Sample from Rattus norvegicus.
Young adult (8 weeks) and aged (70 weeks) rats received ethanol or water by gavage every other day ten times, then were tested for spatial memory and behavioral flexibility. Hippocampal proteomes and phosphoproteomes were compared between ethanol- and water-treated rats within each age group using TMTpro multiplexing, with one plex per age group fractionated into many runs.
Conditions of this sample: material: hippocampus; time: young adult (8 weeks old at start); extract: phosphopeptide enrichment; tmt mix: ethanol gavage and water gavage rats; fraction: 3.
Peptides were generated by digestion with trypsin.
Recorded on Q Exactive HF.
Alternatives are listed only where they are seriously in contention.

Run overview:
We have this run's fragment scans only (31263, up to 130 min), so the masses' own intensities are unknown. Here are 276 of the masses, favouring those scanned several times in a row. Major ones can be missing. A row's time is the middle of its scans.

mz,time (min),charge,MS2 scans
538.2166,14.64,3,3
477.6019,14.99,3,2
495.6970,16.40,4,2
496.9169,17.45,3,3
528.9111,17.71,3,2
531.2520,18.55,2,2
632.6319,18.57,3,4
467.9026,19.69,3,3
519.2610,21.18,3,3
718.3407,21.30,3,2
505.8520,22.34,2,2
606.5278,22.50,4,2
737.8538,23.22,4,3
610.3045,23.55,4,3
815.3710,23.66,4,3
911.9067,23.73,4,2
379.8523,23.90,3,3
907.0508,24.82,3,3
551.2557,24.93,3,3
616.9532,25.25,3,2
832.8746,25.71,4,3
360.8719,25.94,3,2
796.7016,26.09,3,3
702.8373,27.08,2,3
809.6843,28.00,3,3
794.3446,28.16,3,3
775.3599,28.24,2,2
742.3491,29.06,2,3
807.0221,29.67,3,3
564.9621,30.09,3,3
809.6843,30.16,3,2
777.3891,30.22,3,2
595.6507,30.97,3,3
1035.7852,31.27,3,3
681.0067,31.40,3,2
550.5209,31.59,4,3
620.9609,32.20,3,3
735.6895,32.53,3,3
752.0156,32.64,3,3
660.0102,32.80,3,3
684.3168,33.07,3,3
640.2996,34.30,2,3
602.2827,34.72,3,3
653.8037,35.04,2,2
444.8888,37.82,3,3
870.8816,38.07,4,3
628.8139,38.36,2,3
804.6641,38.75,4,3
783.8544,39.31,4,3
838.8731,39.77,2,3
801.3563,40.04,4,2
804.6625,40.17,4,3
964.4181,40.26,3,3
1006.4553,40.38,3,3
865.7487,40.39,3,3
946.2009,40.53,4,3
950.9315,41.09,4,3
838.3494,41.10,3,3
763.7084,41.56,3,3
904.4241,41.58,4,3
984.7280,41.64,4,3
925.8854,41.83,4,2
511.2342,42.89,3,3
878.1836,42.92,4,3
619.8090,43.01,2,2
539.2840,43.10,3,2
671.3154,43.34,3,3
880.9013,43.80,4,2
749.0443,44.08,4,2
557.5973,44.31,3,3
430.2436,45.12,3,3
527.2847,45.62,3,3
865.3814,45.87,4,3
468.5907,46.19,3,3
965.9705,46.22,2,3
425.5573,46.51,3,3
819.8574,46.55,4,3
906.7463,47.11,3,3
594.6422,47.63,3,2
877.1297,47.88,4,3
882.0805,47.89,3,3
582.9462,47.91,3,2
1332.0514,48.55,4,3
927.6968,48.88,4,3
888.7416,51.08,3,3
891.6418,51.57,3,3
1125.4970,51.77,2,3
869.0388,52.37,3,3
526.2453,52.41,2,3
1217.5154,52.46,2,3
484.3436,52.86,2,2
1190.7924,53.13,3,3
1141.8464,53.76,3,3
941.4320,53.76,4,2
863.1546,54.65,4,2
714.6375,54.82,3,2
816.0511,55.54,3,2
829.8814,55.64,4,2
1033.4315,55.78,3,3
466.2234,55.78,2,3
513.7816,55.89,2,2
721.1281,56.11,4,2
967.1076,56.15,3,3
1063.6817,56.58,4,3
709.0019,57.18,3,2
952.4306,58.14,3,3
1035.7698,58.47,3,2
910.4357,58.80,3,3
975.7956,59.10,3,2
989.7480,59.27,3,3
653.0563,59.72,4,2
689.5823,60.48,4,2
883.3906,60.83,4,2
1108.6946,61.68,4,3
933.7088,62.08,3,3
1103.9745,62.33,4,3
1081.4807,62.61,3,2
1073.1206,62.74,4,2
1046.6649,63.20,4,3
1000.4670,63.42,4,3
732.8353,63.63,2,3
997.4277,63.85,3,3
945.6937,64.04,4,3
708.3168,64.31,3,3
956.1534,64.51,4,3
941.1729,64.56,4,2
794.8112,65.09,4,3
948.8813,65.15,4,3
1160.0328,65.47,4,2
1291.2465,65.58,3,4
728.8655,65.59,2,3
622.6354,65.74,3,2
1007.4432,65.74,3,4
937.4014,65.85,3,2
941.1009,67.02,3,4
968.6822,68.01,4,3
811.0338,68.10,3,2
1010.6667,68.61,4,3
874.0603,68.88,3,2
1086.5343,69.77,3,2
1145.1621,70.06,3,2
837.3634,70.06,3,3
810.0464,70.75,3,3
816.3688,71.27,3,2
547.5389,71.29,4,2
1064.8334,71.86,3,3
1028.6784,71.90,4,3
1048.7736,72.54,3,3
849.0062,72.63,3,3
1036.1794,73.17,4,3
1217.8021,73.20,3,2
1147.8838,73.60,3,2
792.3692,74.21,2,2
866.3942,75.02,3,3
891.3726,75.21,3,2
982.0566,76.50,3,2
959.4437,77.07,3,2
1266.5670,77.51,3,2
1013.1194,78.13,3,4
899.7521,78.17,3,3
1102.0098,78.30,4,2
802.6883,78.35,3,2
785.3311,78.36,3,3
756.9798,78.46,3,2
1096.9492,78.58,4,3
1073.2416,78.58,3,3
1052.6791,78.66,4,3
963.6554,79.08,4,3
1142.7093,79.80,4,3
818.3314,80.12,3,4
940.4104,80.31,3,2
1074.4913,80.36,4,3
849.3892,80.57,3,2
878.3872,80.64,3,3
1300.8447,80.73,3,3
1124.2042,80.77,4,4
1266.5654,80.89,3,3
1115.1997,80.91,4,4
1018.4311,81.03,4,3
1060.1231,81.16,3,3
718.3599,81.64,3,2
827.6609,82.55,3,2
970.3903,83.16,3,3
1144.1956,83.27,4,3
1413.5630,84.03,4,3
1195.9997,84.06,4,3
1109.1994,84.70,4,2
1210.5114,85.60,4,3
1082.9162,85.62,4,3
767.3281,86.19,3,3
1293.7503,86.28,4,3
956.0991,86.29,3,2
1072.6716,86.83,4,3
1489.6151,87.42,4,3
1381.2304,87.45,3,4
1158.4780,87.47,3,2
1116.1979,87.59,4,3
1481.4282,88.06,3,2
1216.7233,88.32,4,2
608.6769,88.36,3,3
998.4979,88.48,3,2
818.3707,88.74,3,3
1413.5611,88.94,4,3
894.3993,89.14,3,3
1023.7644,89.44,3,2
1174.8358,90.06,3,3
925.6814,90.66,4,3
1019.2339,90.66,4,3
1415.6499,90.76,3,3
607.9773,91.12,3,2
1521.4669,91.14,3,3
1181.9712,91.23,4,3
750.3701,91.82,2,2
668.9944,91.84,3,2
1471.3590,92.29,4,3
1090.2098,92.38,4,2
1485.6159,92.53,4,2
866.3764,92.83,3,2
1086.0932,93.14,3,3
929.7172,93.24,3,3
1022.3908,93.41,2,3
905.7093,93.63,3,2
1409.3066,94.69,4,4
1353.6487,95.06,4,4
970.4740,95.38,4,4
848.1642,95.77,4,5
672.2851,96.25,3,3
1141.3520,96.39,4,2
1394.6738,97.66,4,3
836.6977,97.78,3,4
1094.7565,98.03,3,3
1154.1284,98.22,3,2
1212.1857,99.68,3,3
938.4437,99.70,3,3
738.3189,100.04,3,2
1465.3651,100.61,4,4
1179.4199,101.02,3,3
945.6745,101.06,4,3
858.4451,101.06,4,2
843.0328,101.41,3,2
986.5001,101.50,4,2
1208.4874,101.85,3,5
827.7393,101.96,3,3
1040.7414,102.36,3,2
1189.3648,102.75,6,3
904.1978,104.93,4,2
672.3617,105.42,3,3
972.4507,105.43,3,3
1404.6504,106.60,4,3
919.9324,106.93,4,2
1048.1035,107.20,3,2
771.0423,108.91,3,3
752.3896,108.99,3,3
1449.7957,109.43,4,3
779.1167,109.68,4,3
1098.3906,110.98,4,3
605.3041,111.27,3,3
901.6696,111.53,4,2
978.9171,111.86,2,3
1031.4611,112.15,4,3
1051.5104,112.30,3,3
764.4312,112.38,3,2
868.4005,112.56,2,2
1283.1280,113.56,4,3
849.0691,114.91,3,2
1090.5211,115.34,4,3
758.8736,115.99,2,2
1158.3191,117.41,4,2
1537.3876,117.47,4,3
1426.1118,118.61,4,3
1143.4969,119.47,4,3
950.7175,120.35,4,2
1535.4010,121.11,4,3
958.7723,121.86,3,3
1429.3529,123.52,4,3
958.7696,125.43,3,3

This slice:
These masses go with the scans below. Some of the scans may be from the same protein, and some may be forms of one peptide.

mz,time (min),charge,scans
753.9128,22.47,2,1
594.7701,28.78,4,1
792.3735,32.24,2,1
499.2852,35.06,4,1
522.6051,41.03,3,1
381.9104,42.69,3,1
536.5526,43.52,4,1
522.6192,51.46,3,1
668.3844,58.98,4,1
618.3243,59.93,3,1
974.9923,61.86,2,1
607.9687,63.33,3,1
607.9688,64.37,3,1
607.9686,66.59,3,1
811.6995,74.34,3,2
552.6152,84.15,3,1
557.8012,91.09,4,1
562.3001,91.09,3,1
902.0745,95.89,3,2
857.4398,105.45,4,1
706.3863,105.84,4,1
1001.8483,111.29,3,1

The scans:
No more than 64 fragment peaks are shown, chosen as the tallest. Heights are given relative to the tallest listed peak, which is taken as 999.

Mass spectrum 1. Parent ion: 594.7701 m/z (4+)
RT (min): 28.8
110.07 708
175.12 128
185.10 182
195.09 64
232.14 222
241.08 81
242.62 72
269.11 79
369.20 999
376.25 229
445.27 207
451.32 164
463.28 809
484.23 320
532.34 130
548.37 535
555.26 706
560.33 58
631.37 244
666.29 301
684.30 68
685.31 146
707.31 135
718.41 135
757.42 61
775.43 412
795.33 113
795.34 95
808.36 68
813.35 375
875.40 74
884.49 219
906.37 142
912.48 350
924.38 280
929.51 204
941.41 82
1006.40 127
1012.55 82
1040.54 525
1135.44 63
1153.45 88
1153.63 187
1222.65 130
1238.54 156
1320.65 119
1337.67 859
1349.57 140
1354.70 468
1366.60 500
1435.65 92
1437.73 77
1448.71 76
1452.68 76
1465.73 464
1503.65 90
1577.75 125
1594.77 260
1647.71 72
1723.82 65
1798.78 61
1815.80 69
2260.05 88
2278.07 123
Proposed peptide: (+304.21)-ASPASGHQLS(+79.97)DQEEADHGR
Estimated confidence: 0.99
Peak assignments: [(110.07, "Imm-H"), (175.12, "y1"), (185.10, "y3 2+"), (195.09, "GH internal"), (232.14, "y2"), (242.62, "y4 2+"), (369.20, "y3"), (376.25, "b1"), (445.27, "b2-H2O"), (463.28, "b2"), (484.23, "y4"), (532.34, "a3"), (555.26, "y5"), (560.33, "b3"), (631.37, "b4"), (666.29, "y6-H2O"), (684.30, "y6"), (718.41, "b5"), (757.42, "b6-H2O"), (775.43, "b6"), (795.34, "y7-H2O"), (813.35, "y7"), (884.49, "a7"), (912.48, "b7"), (924.38, "y8-NH3"), (941.41, "y8"), (1012.55, "a8"), (1040.54, "b8"), (1153.63, "b9"), (1222.65, "b10-H3PO4"), (1238.54, "y11-H3PO4"), (1337.67, "b11-H3PO4"), (1366.60, "y12-H3PO4"), (1435.65, "b11"), (1465.73, "b12-H3PO4"), (1503.65, "y13-H3PO4"), (1594.77, "b13-H3PO4"), (1647.71, "y15-H3PO4"), (1723.82, "b14-H3PO4"), (1815.80, "y17-H3PO4")]

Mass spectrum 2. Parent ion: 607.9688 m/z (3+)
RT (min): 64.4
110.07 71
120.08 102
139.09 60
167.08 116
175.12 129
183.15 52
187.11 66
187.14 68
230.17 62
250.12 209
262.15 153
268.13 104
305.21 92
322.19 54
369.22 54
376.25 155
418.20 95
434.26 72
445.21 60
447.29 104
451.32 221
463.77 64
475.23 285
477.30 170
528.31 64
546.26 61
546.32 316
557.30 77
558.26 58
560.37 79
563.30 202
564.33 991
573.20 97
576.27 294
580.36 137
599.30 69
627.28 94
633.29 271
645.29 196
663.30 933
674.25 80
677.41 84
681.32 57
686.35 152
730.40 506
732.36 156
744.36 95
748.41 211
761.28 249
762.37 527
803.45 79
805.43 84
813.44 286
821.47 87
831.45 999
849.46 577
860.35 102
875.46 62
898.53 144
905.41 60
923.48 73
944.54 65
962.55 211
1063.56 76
Proposed peptide: (+304.21)-ATSPSTLVSTGSS(+79.97)SR
Estimated confidence: 0.70
Close rivals: (+304.21)-ATSPSTLVSTGS(+79.97)SSR (confidence 0.20); (+304.21)-ATSPSTLVSTGSSS(+79.97)R (confidence 0.05)
Peak assignments under the best match: [(175.12, "y1"), (187.11, "VS internal"), (262.15, "y2"), (305.21, "cleaved tag"), (376.25, "b1"), (418.20, "y4-H3PO4"), (475.23, "y5-H3PO4"), (477.30, "b2"), (546.32, "b3-H2O"), (564.33, "b3"), (573.20, "y5"), (576.27, "y6-H3PO4"), (663.30, "y7-H3PO4"), (674.25, "y6"), (730.40, "b5-H2O"), (748.41, "b5"), (761.28, "y7"), (762.37, "y8-H3PO4"), (821.47, "a6"), (831.45, "b6-H2O"), (849.46, "b6"), (860.35, "y8"), (875.46, "y9-H3PO4"), (944.54, "b7-H2O"), (962.55, "b7")]

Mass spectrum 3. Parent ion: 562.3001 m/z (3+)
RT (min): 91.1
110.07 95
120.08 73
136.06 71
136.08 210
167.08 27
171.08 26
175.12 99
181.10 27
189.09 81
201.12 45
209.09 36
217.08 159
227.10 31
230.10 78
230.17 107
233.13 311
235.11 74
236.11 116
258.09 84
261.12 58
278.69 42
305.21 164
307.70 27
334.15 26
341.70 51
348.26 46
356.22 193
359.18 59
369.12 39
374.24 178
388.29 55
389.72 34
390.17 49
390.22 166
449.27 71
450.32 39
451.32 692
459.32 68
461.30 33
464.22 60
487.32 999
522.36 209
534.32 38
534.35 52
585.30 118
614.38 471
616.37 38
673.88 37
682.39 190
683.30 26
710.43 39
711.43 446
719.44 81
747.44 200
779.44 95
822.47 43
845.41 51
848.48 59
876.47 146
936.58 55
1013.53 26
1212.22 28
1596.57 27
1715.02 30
Proposed peptide: (+304.21)-S(+79.97)LPYEPYK(+304.21)
Estimated confidence: 0.98
Peak assignments: [(136.08, "Imm-Y"), (209.09, "EP-H2O internal"), (227.10, "EP internal"), (233.13, "PY-CO internal"), (261.12, "PY internal"), (305.21, "cleaved tag"), (307.70, "y2 2+"), (356.22, "y3 2+"), (390.17, "PYE internal"), (451.32, "y1"), (487.32, "b2-H3PO4"), (585.30, "b2"), (614.38, "y2"), (711.43, "y3"), (747.44, "b4-H3PO4"), (822.47, "y4-H2O"), (845.41, "b4"), (876.47, "b5-H3PO4")]

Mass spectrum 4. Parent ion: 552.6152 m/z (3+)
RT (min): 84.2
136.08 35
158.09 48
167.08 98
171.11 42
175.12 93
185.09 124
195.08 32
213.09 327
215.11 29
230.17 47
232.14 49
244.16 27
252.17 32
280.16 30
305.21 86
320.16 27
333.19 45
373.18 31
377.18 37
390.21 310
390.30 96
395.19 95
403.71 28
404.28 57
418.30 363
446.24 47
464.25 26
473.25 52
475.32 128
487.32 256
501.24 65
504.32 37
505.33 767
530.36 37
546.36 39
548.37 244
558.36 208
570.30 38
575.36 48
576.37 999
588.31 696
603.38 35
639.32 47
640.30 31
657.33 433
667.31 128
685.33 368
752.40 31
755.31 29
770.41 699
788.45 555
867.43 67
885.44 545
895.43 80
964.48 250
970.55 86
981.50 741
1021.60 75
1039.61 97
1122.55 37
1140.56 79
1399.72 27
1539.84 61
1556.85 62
Proposed peptide: (+304.21)-LSAPDLS(+79.97)PTGTGR
Estimated confidence: 0.99
Peak assignments: [(158.09, "y1-NH3"), (175.12, "y1"), (185.09, "PD-CO internal"), (213.09, "PD internal"), (215.11, "y2-NH3"), (232.14, "y2"), (305.21, "cleaved tag"), (333.19, "y3"), (373.18, "y4-NH3"), (390.21, "y4"), (390.30, "a1"), (418.30, "b1"), (473.25, "y5-H2O"), (487.32, "b2-H2O"), (505.33, "b2"), (548.37, "a3"), (558.36, "b3-H2O"), (570.30, "y6-H2O"), (576.37, "b3"), (588.31, "y6"), (657.33, "y7-H3PO4"), (755.31, "y7"), (770.41, "y8-H3PO4"), (788.45, "b5"), (885.44, "y9-H3PO4"), (970.55, "b7-H3PO4"), (1140.56, "y12-H3PO4")]

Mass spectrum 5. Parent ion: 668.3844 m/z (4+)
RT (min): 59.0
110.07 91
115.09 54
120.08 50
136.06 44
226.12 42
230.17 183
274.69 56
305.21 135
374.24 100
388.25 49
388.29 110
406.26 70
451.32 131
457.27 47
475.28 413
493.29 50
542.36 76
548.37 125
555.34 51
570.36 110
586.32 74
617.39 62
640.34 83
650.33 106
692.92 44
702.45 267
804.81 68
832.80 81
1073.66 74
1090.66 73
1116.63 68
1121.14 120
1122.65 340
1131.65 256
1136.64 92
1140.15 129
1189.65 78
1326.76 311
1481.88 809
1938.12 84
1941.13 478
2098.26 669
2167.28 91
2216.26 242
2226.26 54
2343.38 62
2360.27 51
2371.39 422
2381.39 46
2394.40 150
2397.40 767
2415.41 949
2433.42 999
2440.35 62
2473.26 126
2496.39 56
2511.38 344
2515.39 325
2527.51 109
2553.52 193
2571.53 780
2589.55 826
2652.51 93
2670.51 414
Proposed peptide: (+304.21)-TS(+79.97)PSK(+304.21)PSSAPALRPGPK(+304.21)
Estimated confidence: 0.45
Close rivals: (+304.21)-TSPS(+79.97)K(+304.21)PSSAPALRPGPK(+304.21) (confidence 0.45)
Peak assignments under the best match: [(274.69, "y2 2+"), (305.21, "cleaved tag"), (406.26, "b1"), (451.32, "y1"), (475.28, "b2-H3PO4"), (548.37, "y2"), (570.36, "y8 2+"), (586.32, "b5-H2O 2+"), (617.39, "PSK(+304.21) internal"), (692.92, "y11 2+"), (702.45, "y4"), (1189.65, "b5"), (1481.88, "y12"), (2098.26, "y15"), (2167.28, "y16-H3PO4"), (2670.51, "p")]

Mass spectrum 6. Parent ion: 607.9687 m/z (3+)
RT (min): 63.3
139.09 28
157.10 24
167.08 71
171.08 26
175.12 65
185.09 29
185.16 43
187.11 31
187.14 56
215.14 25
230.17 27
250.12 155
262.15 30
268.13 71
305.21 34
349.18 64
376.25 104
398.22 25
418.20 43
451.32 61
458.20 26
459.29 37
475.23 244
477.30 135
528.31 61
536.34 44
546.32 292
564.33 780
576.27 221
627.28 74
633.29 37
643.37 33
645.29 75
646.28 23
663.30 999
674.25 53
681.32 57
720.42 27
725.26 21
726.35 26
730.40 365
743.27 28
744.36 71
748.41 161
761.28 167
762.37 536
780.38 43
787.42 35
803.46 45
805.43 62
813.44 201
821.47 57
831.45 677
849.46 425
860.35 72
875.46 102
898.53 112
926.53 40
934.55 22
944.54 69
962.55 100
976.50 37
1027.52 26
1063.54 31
Proposed peptide: (+304.21)-ATSPSTLVSTGS(+79.97)SSR
Estimated confidence: 0.95
Peak assignments: [(157.10, "SP-CO internal"), (167.08, "SP-H2O internal"), (175.12, "y1"), (185.09, "SP internal"), (187.11, "VS internal"), (187.14, "TL-CO internal"), (215.14, "TL internal"), (262.15, "y2"), (305.21, "cleaved tag"), (349.18, "y3"), (376.25, "b1"), (418.20, "y4-H3PO4"), (459.29, "b2-H2O"), (475.23, "y5-H3PO4"), (477.30, "b2"), (536.34, "a3"), (546.32, "b3-H2O"), (564.33, "b3"), (576.27, "y6-H3PO4"), (643.37, "b4-H2O"), (663.30, "y7-H3PO4"), (674.25, "y6"), (720.42, "a5"), (730.40, "b5-H2O"), (743.27, "y7-H2O"), (748.41, "b5"), (761.28, "y7"), (762.37, "y8-H3PO4"), (821.47, "a6"), (831.45, "b6-H2O"), (849.46, "b6"), (860.35, "y8"), (875.46, "y9-H3PO4"), (934.55, "a7"), (944.54, "b7-H2O"), (962.55, "b7"), (976.50, "y10-H3PO4"), (1063.54, "y11-H3PO4")]

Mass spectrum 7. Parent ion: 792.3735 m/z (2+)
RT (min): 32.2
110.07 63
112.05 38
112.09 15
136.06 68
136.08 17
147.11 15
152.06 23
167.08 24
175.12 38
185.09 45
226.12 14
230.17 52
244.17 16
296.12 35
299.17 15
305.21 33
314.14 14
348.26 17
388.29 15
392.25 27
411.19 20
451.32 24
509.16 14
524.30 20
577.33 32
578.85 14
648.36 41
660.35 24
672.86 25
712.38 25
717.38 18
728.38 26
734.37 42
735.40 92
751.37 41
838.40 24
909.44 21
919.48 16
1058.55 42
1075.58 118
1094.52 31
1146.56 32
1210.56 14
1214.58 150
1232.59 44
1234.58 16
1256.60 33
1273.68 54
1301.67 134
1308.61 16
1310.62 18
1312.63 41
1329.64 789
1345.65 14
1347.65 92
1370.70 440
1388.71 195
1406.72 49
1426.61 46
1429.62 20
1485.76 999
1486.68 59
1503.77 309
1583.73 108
Proposed peptide: (+304.21)-SGQASPSRPES(+79.97)P
Estimated confidence: 0.99
Peak assignments: [(112.09, "Imm-R-NH3"), (185.09, "y2-H3PO4"), (305.21, "cleaved tag"), (314.14, "y3-H3PO4"), (392.25, "b1"), (411.19, "y4-H3PO4"), (509.16, "y4"), (577.33, "b3"), (648.36, "b4"), (717.38, "b5-H2O"), (735.40, "b5"), (751.37, "y7-H3PO4"), (838.40, "y8-H3PO4"), (909.44, "y9-H3PO4"), (919.48, "b7"), (1058.55, "b8-NH3"), (1075.58, "b8"), (1094.52, "y11-H3PO4"), (1273.68, "a10"), (1301.67, "b10"), (1370.70, "b11-H3PO4"), (1583.73, "p")]

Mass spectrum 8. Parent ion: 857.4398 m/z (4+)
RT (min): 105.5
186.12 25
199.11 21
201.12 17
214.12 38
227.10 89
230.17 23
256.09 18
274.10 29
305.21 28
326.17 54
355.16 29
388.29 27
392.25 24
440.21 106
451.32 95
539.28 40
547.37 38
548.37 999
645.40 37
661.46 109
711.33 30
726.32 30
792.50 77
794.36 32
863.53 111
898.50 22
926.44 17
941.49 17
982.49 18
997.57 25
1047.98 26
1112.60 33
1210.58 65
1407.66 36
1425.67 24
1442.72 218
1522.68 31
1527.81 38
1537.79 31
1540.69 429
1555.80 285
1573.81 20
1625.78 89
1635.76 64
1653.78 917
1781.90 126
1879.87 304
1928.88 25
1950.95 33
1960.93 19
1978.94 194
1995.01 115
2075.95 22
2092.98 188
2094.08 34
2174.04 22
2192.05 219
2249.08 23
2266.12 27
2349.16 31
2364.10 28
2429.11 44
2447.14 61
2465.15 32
Proposed peptide: (+304.21)-SPRPSS(+79.97)VDSQDLPEVNVGDTVAMLPK(+304.21)
Estimated confidence: 0.50
Close rivals: (+304.21)-SPRPS(+79.97)SVDSQDLPEVNVGDTVAMLPK(+304.21) (confidence 0.45)
Peak assignments under the best match: [(186.12, "VN-CO internal"), (199.11, "PE-CO internal"), (201.12, "TV internal"), (214.12, "VN internal"), (227.10, "PE internal"), (256.09, "GDT-H2O internal"), (274.10, "GDT internal"), (305.21, "cleaved tag"), (326.17, "DLP internal"), (392.25, "b1"), (440.21, "PEVN internal"), (451.32, "y1"), (539.28, "PEVNV internal"), (548.37, "y2"), (645.40, "b3"), (661.46, "y3"), (792.50, "y4"), (863.53, "y5"), (898.50, "b6-H3PO4"), (997.57, "b7-H3PO4"), (1112.60, "b8-H3PO4"), (1210.58, "b8"), (1407.66, "b10-H2O"), (1425.67, "b10"), (1442.72, "b11-H3PO4"), (1522.68, "b11-H2O"), (1540.69, "b11"), (1555.80, "b12-H3PO4"), (1625.78, "a12"), (1635.76, "b12-H2O"), (1653.78, "b12"), (1781.90, "b14-H3PO4"), (1879.87, "b14"), (1950.95, "a15"), (1960.93, "b15-H2O"), (1978.94, "b15"), (1995.01, "b16-H3PO4"), (2075.95, "b16-NH3"), (2092.98, "b16"), (2094.08, "b17-H3PO4"), (2174.04, "b17-H2O"), (2192.05, "b17"), (2249.08, "b18"), (2266.12, "b19-H3PO4"), (2364.10, "b19"), (2447.14, "b20-H2O"), (2465.15, "b20")]

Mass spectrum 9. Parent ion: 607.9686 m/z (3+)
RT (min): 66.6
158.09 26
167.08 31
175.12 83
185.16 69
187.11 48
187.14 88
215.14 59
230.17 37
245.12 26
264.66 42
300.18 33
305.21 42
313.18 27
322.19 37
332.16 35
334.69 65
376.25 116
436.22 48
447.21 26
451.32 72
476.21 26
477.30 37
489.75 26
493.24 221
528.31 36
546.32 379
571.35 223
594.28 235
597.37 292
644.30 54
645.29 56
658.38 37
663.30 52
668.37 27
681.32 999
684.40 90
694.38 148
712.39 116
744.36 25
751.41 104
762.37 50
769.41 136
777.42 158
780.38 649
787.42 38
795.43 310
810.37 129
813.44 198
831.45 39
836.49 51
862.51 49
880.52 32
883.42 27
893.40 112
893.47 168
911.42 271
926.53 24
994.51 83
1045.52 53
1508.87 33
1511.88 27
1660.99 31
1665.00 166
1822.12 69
The same precursor as scan 6, but 3 min later. A modification may sit on another residue here, which would move the fragments between the two sites. Recurring here: scan 6's b1, b2 and y1.
Proposed peptide: (+304.21)-ATS(+79.97)PSTLVSTGSSSR
Estimated confidence: 0.98
Peak assignments: [(158.09, "y1-NH3"), (175.12, "y1"), (187.11, "VS internal"), (187.14, "TL-CO internal"), (215.14, "TL internal"), (245.12, "y2-NH3"), (305.21, "cleaved tag"), (332.16, "y3-NH3"), (376.25, "b1"), (436.22, "y4"), (476.21, "y5-NH3"), (477.30, "b2"), (493.24, "y5"), (546.32, "b3-H3PO4"), (594.28, "y6"), (644.30, "b3"), (663.30, "y7-H2O"), (681.32, "y7"), (762.37, "y8-H2O"), (780.38, "y8"), (810.37, "b5-H2O"), (831.45, "b6-H3PO4"), (893.47, "y9"), (911.42, "b6-H2O"), (994.51, "y10")]

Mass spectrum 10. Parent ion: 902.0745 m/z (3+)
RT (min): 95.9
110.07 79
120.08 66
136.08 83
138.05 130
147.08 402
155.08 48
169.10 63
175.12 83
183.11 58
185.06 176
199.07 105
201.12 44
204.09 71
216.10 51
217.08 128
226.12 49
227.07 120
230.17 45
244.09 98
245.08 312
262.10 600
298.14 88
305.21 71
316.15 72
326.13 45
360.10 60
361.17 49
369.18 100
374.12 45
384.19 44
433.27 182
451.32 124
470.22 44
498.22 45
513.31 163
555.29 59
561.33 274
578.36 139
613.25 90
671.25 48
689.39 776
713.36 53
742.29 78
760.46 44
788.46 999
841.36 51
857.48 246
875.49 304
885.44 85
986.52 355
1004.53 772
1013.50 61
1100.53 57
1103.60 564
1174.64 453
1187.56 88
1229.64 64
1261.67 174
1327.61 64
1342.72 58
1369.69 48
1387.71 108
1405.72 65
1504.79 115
Proposed peptide: (+304.21)-QQQVSEVASSGVAS(+79.97)LDEDEVDQ
Estimated confidence: 0.98
Peak assignments: [(147.08, "y1"), (199.07, "SE-H2O internal"), (217.08, "SE internal"), (244.09, "y2-H2O"), (245.08, "y2-NH3"), (262.10, "y2"), (298.14, "VSE-H2O internal"), (305.21, "cleaved tag"), (316.15, "VSE internal"), (360.10, "DED internal"), (361.17, "y3"), (374.12, "EDE internal"), (433.27, "b1"), (561.33, "b2"), (689.39, "b3"), (760.46, "a4"), (788.46, "b4"), (857.48, "b5-H2O"), (875.49, "b5"), (986.52, "b6-H2O"), (1004.53, "b6"), (1103.60, "b7"), (1174.64, "b8"), (1261.67, "b9"), (1387.71, "b11-H2O"), (1405.72, "b11"), (1504.79, "b12")]

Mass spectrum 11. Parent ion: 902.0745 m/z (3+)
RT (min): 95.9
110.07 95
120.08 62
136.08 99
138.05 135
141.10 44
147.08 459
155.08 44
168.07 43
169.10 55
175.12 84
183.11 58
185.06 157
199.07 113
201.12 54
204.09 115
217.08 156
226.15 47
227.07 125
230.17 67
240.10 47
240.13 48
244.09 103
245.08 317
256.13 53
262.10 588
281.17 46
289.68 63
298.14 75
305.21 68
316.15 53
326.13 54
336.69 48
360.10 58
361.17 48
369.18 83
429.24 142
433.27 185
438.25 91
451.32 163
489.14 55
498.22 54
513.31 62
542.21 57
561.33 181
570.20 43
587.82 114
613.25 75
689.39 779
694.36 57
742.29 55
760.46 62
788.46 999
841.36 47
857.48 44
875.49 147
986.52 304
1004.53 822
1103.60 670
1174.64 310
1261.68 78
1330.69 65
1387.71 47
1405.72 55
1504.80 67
The same precursor as scan 10 and at about the same time. Shared peaks include scan 10's b7, b8, b9, b11, b12, y1, y2 and y3.
Proposed peptide: (+304.21)-QQQVSEVASSGVAS(+79.97)LDEDEVDQ
Estimated confidence: 0.85
Close rivals: (+304.21)-QQQVSEVASS(+79.97)GVASLDEDEVDQ (confidence 0.15)
Peak assignments under the best match: [(147.08, "y1"), (199.07, "SE-H2O internal"), (217.08, "SE internal"), (244.09, "y2-H2O"), (245.08, "y2-NH3"), (262.10, "y2"), (298.14, "VSE-H2O internal"), (305.21, "cleaved tag"), (316.15, "VSE internal"), (360.10, "DED internal"), (361.17, "y3"), (433.27, "b1"), (489.14, "DEDE internal"), (561.33, "b2"), (689.39, "b3"), (760.46, "a4"), (788.46, "b4"), (857.48, "b5-H2O"), (875.49, "b5"), (986.52, "b6-H2O"), (1004.53, "b6"), (1103.60, "b7"), (1174.64, "b8"), (1261.68, "b9"), (1330.69, "b10-H2O"), (1387.71, "b11-H2O"), (1405.72, "b11"), (1504.80, "b12")]

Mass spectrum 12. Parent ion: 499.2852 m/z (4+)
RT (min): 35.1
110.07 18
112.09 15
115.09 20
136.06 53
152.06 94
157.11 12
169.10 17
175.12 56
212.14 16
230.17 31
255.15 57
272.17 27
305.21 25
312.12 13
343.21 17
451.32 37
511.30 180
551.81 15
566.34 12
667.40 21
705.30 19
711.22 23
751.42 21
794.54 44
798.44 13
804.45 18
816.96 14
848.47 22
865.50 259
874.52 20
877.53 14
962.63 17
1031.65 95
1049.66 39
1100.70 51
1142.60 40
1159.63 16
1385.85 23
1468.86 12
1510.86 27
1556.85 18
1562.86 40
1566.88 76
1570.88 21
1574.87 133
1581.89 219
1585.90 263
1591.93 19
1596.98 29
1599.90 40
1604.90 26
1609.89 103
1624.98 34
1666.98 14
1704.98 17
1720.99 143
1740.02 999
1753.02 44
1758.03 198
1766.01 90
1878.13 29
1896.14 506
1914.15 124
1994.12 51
Proposed peptide: (+304.21)-K(+304.21)GPAS(+79.97)PTRPAAPR
Estimated confidence: 0.99
Peak assignments: [(112.09, "Imm-R-NH3"), (157.11, "y1-H2O"), (175.12, "y1"), (255.15, "y2-NH3"), (272.17, "y2"), (305.21, "cleaved tag"), (343.21, "y3"), (511.30, "y5"), (551.81, "y11-H3PO4 2+"), (667.40, "y6"), (751.42, "y7-NH3"), (794.54, "b2"), (848.47, "y8-NH3"), (865.50, "y8"), (962.63, "b4"), (1031.65, "b5-H3PO4"), (1159.63, "y12-H3PO4"), (1385.85, "b8-H3PO4"), (1562.86, "b9-H2O"), (1624.98, "b11-H3PO4"), (1994.12, "p")]

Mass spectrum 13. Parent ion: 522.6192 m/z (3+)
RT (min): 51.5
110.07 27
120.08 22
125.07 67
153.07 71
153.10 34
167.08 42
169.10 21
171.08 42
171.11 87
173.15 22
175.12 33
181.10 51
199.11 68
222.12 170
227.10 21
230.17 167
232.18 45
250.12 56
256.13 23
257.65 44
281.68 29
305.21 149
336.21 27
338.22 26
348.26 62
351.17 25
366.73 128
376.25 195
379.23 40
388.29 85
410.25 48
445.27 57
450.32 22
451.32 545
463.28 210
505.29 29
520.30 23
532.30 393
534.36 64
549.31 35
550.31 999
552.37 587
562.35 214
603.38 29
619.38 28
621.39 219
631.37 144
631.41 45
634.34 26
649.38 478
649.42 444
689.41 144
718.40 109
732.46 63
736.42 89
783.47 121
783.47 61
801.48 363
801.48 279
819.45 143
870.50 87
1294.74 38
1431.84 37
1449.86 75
Proposed peptide: (+304.21)-ASSVST(+79.97)PTK(+304.21)
Estimated confidence: 0.99
Peak assignments: [(171.11, "PT-CO internal"), (181.10, "PT-H2O internal"), (199.11, "PT internal"), (305.21, "cleaved tag"), (348.26, "a1"), (366.73, "y4-H3PO4 2+"), (376.25, "b1"), (410.25, "y5-H3PO4 2+"), (445.27, "b2-H2O"), (451.32, "y1"), (463.28, "b2"), (532.30, "b3-H2O"), (534.36, "y2-H2O"), (550.31, "b3"), (552.37, "y2"), (621.39, "a4"), (631.37, "b4-H2O"), (631.41, "y3-H2O"), (649.38, "b4"), (649.42, "y3"), (718.40, "b5-H2O"), (732.46, "y4-H3PO4"), (736.42, "b5"), (819.45, "b6-H3PO4")]

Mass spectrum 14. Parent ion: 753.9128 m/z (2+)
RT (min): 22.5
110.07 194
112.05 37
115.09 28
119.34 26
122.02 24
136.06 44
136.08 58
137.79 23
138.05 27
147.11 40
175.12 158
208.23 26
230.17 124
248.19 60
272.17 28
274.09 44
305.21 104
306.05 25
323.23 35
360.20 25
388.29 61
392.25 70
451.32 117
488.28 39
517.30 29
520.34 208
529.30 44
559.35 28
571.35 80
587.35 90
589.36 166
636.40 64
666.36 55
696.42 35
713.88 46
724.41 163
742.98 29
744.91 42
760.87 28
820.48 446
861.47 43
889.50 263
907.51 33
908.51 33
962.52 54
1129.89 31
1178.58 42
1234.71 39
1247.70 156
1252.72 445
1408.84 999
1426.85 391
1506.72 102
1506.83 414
Proposed peptide: no reliable match

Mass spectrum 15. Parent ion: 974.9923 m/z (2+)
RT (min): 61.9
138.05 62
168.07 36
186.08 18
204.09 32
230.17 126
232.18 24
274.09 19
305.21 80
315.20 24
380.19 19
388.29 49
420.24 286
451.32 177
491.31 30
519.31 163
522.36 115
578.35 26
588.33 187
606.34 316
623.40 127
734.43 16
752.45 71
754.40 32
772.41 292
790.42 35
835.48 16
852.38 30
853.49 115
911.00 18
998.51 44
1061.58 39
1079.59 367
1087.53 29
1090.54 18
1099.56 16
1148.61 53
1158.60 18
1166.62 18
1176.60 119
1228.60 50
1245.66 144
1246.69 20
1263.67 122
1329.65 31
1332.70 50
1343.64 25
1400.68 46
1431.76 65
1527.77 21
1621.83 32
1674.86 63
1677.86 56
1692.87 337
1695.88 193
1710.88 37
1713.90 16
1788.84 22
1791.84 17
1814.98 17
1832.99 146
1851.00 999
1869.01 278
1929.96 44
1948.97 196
Proposed peptide: (+304.21)-DVSPS(+79.97)PETETAK(+304.21)
Estimated confidence: 0.90
Close rivals: (+304.21)-DVS(+79.97)PSPETETAK(+304.21) (confidence 0.10)
Peak assignments under the best match: [(305.21, "cleaved tag"), (420.24, "b1"), (451.32, "y1"), (491.31, "a2"), (519.31, "b2"), (522.36, "y2"), (578.35, "a3"), (588.33, "b3-H2O"), (606.34, "b3"), (623.40, "y3"), (734.43, "y4-H2O"), (752.45, "y4"), (772.41, "b5-H3PO4"), (835.48, "y5-H2O"), (852.38, "b5-H2O"), (853.49, "y5"), (998.51, "b7-H3PO4"), (1061.58, "y7-H2O"), (1079.59, "y7"), (1099.56, "b8-H3PO4"), (1148.61, "y8-H3PO4"), (1228.60, "b9-H3PO4"), (1245.66, "y9-H3PO4"), (1329.65, "b10-H3PO4"), (1332.70, "y10-H3PO4"), (1343.64, "y9"), (1400.68, "b11-H3PO4"), (1431.76, "y11-H3PO4"), (1948.97, "p")]

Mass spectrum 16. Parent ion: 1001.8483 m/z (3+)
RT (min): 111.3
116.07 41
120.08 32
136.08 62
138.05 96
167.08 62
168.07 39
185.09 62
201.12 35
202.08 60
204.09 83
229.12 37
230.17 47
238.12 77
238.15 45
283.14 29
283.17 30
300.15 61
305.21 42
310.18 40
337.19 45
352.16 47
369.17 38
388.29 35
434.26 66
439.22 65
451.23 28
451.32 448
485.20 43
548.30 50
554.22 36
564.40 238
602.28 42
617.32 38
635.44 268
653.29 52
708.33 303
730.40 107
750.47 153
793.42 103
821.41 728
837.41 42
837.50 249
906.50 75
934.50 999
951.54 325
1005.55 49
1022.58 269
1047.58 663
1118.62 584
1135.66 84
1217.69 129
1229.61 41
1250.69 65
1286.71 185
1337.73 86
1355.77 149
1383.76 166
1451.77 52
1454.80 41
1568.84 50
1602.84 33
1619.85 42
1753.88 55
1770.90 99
Proposed peptide: (+304.21)-ENC(+57.02)LILAVS(+79.97)PANSDLANSDALK(+304.21)
Estimated confidence: 0.99
Peak assignments: [(201.12, "DL-CO internal"), (202.08, "NS internal"), (229.12, "DL internal"), (283.14, "PAN internal"), (300.15, "DLA internal"), (305.21, "cleaved tag"), (434.26, "b1"), (451.32, "y1"), (485.20, "PANSD internal"), (548.30, "b2"), (564.40, "y2"), (635.44, "y3"), (708.33, "b3"), (750.47, "y4"), (793.42, "a4"), (821.41, "b4"), (837.50, "y5"), (906.50, "a5"), (934.50, "b5"), (951.54, "y6"), (1005.55, "y7-NH3"), (1022.58, "y7"), (1047.58, "b6"), (1118.62, "b7"), (1135.66, "y8"), (1217.69, "b8"), (1250.69, "y9"), (1286.71, "b9-H3PO4"), (1337.73, "y10"), (1383.76, "b10-H3PO4"), (1451.77, "y11"), (1454.80, "b11-H3PO4"), (1568.84, "b12-H3PO4"), (1602.84, "y13-NH3"), (1619.85, "y13"), (1770.90, "b14-H3PO4")]

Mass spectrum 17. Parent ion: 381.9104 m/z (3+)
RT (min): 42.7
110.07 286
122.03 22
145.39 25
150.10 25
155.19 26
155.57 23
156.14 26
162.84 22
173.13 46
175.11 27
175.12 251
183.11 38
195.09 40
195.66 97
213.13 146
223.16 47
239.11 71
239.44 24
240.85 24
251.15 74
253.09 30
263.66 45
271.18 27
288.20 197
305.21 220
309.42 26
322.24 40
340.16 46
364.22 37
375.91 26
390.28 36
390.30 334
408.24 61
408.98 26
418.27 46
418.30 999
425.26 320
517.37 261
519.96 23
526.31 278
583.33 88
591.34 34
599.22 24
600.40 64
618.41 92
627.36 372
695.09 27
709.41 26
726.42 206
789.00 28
Proposed peptide: (+304.21)-IVTTHIR
Estimated confidence: 0.99
Peak assignments: [(110.07, "Imm-H"), (175.12, "y1"), (213.13, "y3 2+"), (223.16, "HI-CO internal"), (239.11, "TH internal"), (251.15, "HI internal"), (263.66, "y4 2+"), (271.18, "y2-NH3"), (288.20, "y2"), (305.21, "cleaved tag"), (340.16, "TTH internal"), (375.91, "p-H2O 3+"), (390.30, "a1"), (408.24, "y3-NH3"), (418.30, "b1"), (425.26, "y3"), (517.37, "b2"), (526.31, "y4"), (600.40, "b3-H2O"), (618.41, "b3"), (627.36, "y5"), (726.42, "y6")]

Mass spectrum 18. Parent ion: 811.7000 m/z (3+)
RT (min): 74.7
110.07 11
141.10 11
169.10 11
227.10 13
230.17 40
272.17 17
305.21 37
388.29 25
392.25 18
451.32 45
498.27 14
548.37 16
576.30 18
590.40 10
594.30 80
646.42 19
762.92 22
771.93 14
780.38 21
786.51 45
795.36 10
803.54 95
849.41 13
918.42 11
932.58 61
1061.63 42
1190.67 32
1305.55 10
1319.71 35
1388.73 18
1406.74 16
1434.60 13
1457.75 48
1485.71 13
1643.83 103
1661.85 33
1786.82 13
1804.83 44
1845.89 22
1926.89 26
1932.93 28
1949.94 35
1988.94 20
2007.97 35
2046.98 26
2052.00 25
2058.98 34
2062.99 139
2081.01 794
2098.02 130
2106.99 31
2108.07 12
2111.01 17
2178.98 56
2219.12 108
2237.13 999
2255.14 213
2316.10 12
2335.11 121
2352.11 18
Proposed peptide: (+304.21)-SSDWS(+79.97)S(+79.97)EEEEPVRK(+304.21)
Estimated confidence: 0.90
Peak assignments: [(305.21, "cleaved tag"), (392.25, "b1"), (451.32, "y1"), (576.30, "b3-H2O"), (590.40, "y2-NH3"), (594.30, "b3"), (780.38, "b4"), (786.51, "y4-NH3"), (803.54, "y4"), (849.41, "b5-H3PO4"), (932.58, "y5"), (1061.63, "y6"), (1190.67, "y7"), (1319.71, "y8"), (1388.73, "y9-H3PO4")]

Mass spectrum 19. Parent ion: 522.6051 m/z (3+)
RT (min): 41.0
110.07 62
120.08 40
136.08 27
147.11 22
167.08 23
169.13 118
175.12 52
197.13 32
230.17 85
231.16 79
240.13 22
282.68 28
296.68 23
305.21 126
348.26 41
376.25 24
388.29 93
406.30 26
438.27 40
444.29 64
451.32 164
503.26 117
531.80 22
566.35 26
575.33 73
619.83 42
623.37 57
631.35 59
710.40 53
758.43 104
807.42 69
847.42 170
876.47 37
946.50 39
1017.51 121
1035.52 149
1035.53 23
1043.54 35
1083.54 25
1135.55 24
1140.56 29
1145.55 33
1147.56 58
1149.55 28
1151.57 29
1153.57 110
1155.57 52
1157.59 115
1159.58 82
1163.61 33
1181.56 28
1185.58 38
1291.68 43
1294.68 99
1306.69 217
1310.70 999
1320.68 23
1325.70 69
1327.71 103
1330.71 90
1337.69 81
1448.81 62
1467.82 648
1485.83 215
Proposed peptide: (+304.21)-RMPS(+79.97)SGDK(+304.21)
Estimated confidence: 0.85
Peak assignments: [(231.16, "b1 2+"), (296.68, "b2 2+"), (305.21, "cleaved tag"), (451.32, "y1"), (566.35, "y2"), (575.33, "b2-NH3"), (623.37, "y3"), (710.40, "y4"), (758.43, "b4-H3PO4"), (876.47, "y6-H3PO4"), (1017.51, "b7-H3PO4")]

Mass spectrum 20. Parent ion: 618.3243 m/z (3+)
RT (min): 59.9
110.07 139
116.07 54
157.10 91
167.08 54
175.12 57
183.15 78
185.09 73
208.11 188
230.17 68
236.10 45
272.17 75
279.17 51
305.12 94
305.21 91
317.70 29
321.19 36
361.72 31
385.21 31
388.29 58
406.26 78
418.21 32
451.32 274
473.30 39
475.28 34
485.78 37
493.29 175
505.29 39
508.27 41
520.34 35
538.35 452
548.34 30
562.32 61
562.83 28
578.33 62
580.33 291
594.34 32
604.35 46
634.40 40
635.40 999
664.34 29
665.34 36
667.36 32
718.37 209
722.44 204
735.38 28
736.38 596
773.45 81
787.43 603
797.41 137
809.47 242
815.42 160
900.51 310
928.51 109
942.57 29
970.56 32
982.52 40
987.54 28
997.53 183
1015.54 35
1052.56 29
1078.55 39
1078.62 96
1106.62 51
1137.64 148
Proposed peptide: (+304.21)-TSSSS(+79.97)PLSSPSK(+304.21)
Estimated confidence: 0.98
Peak assignments: [(157.10, "SP-CO internal"), (167.08, "SP-H2O internal"), (185.09, "SP internal"), (305.21, "cleaved tag"), (361.72, "y4 2+"), (385.21, "PLSS internal"), (406.26, "b1"), (451.32, "y1"), (475.28, "b2-H2O"), (493.29, "b2"), (520.34, "y2-H2O"), (538.35, "y2"), (562.32, "b3-H2O"), (580.33, "b3"), (635.40, "y3"), (667.36, "b4"), (722.44, "y4"), (736.38, "b5-H3PO4"), (809.47, "y5")]

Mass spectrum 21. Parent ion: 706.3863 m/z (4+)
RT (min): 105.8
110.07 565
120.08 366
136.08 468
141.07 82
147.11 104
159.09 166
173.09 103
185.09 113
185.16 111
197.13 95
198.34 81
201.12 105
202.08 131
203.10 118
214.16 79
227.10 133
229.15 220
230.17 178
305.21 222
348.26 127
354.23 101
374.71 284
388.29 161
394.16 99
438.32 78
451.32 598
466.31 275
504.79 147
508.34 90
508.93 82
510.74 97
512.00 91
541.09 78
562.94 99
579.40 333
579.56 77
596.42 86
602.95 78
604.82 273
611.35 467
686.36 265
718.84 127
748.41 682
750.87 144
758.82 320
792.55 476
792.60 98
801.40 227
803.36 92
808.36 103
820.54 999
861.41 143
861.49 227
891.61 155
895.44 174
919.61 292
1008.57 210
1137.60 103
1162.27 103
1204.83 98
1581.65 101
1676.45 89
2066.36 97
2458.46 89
Proposed peptide: RPLVLQLVNSTTEYAEFLHC(+57.02)K(+304.21)
Estimated confidence: 0.99
Peak assignments: [(110.07, "Imm-H"), (120.08, "Imm-F"), (136.08, "Imm-Y"), (185.09, "TT-H2O internal"), (202.08, "NS internal"), (203.10, "TT internal"), (305.21, "cleaved tag"), (354.23, "b6 2+"), (374.71, "y3 2+"), (394.16, "TEY internal"), (438.32, "a4"), (451.32, "y1"), (466.31, "b4"), (504.79, "y5 2+"), (579.40, "b5"), (604.82, "y7 2+"), (611.35, "y2"), (686.36, "y8 2+"), (748.41, "y3"), (750.87, "y9 2+"), (792.55, "a7"), (801.40, "y10 2+"), (820.54, "b7"), (861.49, "y4"), (891.61, "a8"), (895.44, "y12 2+"), (919.61, "b8"), (1008.57, "y5"), (1137.60, "y6")]

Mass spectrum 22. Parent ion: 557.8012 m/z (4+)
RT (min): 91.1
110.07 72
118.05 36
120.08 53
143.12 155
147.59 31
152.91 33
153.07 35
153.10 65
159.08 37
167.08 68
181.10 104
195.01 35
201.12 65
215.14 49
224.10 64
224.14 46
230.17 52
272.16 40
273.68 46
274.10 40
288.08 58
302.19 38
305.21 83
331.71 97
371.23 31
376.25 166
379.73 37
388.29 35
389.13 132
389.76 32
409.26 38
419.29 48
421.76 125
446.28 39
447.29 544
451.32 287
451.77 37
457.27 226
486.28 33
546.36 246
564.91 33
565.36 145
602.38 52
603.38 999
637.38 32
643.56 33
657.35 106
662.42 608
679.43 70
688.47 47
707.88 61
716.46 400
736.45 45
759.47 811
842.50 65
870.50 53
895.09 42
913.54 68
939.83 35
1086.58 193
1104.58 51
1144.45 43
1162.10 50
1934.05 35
Proposed peptide: (+304.21)-AAVGLTGN(+0.98)DIAT(+79.97)PPNK(+304.21)
Estimated confidence: 0.90
Peak assignments: [(159.08, "TG internal"), (215.14, "LT internal"), (272.16, "GLT internal"), (274.10, "TGN(+0.98) internal"), (288.08, "GN(+0.98)D internal"), (305.21, "cleaved tag"), (331.71, "y3 2+"), (371.23, "VGLT internal"), (376.25, "b1"), (389.13, "TGN(+0.98)D internal"), (419.29, "a2"), (421.76, "y5-H3PO4 2+"), (447.29, "b2"), (451.32, "y1"), (457.27, "y6-H3PO4 2+"), (546.36, "b3"), (565.36, "y2"), (603.38, "b4"), (657.35, "y10-H3PO4 2+"), (662.42, "y3"), (688.47, "a5"), (707.88, "y11-H3PO4 2+"), (716.46, "b5"), (759.47, "y4"), (842.50, "y5-H3PO4"), (913.54, "y6-H3PO4"), (1086.58, "b9-H2O"), (1104.58, "b9")]

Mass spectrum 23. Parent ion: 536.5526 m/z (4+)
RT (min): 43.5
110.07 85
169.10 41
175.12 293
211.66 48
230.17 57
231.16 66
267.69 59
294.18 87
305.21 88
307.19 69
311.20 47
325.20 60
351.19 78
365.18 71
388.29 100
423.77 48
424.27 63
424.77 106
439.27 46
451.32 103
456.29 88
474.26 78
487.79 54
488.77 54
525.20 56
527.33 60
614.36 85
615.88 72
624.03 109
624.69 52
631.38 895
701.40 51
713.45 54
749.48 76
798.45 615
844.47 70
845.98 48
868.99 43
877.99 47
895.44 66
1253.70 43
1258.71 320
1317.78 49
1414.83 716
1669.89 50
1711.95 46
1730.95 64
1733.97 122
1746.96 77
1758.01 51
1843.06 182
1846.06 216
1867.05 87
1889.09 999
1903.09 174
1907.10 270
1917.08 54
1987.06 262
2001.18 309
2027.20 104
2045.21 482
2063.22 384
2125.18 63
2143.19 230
Proposed peptide: (+304.21)-RTS(+79.97)PSK(+304.21)PSSAPALR
Estimated confidence: 0.95
Peak assignments: [(175.12, "y1"), (231.16, "b1 2+"), (305.21, "cleaved tag"), (365.18, "b3 2+"), (439.27, "y4-NH3"), (456.29, "y4"), (527.33, "y5"), (614.36, "y6"), (615.88, "y9 2+"), (631.38, "b3-H3PO4"), (701.40, "y7"), (798.45, "y8"), (895.44, "b5-H2O"), (1317.78, "y10"), (1414.83, "y11"), (1669.89, "b10-H2O"), (1758.01, "b12-H3PO4"), (2143.19, "p")]

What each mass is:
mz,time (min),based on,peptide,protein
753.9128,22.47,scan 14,unlabelled,-
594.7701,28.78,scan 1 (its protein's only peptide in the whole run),(+304.21)-ASPASGHQLS(+79.97)DQEEADHGR,Tjp3 (rests on one peptide)
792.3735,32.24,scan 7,(+304.21)-SGQASPSRPES(+79.97)P,Dnm1
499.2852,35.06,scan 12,(+304.21)-K(+304.21)GPAS(+79.97)PTRPAAPR,a variant or close relative of Dnm1
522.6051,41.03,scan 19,(+304.21)-RMPS(+79.97)SGDK(+304.21),Macir
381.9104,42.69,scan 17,(+304.21)-IVTTHIR,Dnm1
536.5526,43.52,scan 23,(+304.21)-RTS(+79.97)PSK(+304.21)PSSAPALR,Map4
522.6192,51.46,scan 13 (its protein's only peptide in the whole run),(+304.21)-ASSVST(+79.97)PTK(+304.21),Cdk13 (rests on one peptide)
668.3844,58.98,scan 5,(+304.21)-TS(+79.97)PSK(+304.21)PSSAPALRPGPK(+304.21) (site uncertain),Map4
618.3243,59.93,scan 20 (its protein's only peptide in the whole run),(+304.21)-TSSSS(+79.97)PLSSPSK(+304.21),Tex2 (rests on one peptide)
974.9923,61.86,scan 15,(+304.21)-DVSPS(+79.97)PETETAK(+304.21) (site uncertain),Map4
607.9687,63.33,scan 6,(+304.21)-ATSPSTLVSTGS(+79.97)SSR,Map4
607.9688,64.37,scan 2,(+304.21)-ATSPSTLVSTGSS(+79.97)SR (site uncertain),Map4
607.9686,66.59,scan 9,(+304.21)-ATS(+79.97)PSTLVSTGSSSR,Map4
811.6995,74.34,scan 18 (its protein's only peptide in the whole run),(+304.21)-SSDWS(+79.97)S(+79.97)EEEEPVRK(+304.21),Atl1 (rests on one peptide)
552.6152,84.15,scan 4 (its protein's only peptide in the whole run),(+304.21)-LSAPDLS(+79.97)PTGTGR,Sorbs2 (rests on one peptide)
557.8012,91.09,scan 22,(+304.21)-AAVGLTGN(+0.98)DIAT(+79.97)PPNK(+304.21),Map4
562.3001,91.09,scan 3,(+304.21)-S(+79.97)LPYEPYK(+304.21),Macir
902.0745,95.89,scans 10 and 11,(+304.21)-QQQVSEVASSGVAS(+79.97)LDEDEVDQ,Fam131a
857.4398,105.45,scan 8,(+304.21)-SPRPSS(+79.97)VDSQDLPEVNVGDTVAMLPK(+304.21) (site uncertain),Fam131a
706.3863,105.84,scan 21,RPLVLQLVNSTTEYAEFLHC(+57.02)K(+304.21),Dnm1
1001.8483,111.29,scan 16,(+304.21)-ENC(+57.02)LILAVS(+79.97)PANSDLANSDALK(+304.21),Dnm1

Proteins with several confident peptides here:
- Scans 2, 5, 6, 9, 15, 22 and 23: 5 peptides of Microtubule-associated protein 4 (Map4, Q5M7W5). These scans cover residues 518-529, 648-663, 759-776 and 784-798 of its 1057 residues.
- Scans 3 and 19: 2 peptides of Macrophage immunometabolism regulator (Macir, A6JR86). These scans cover residues 129-136 and 140-147 of its 207 residues.
- Scans 7, 12, 16, 17 and 21: 5 peptides of Dynamin-1 (Dnm1, P21575) or of its close relatives.
- Scans 8, 10 and 11: 2 peptides of RCG36585, isoform CRA_d (Fam131a, A6JS87). These scans cover residues 64-89 and 340-361 of its 361 residues.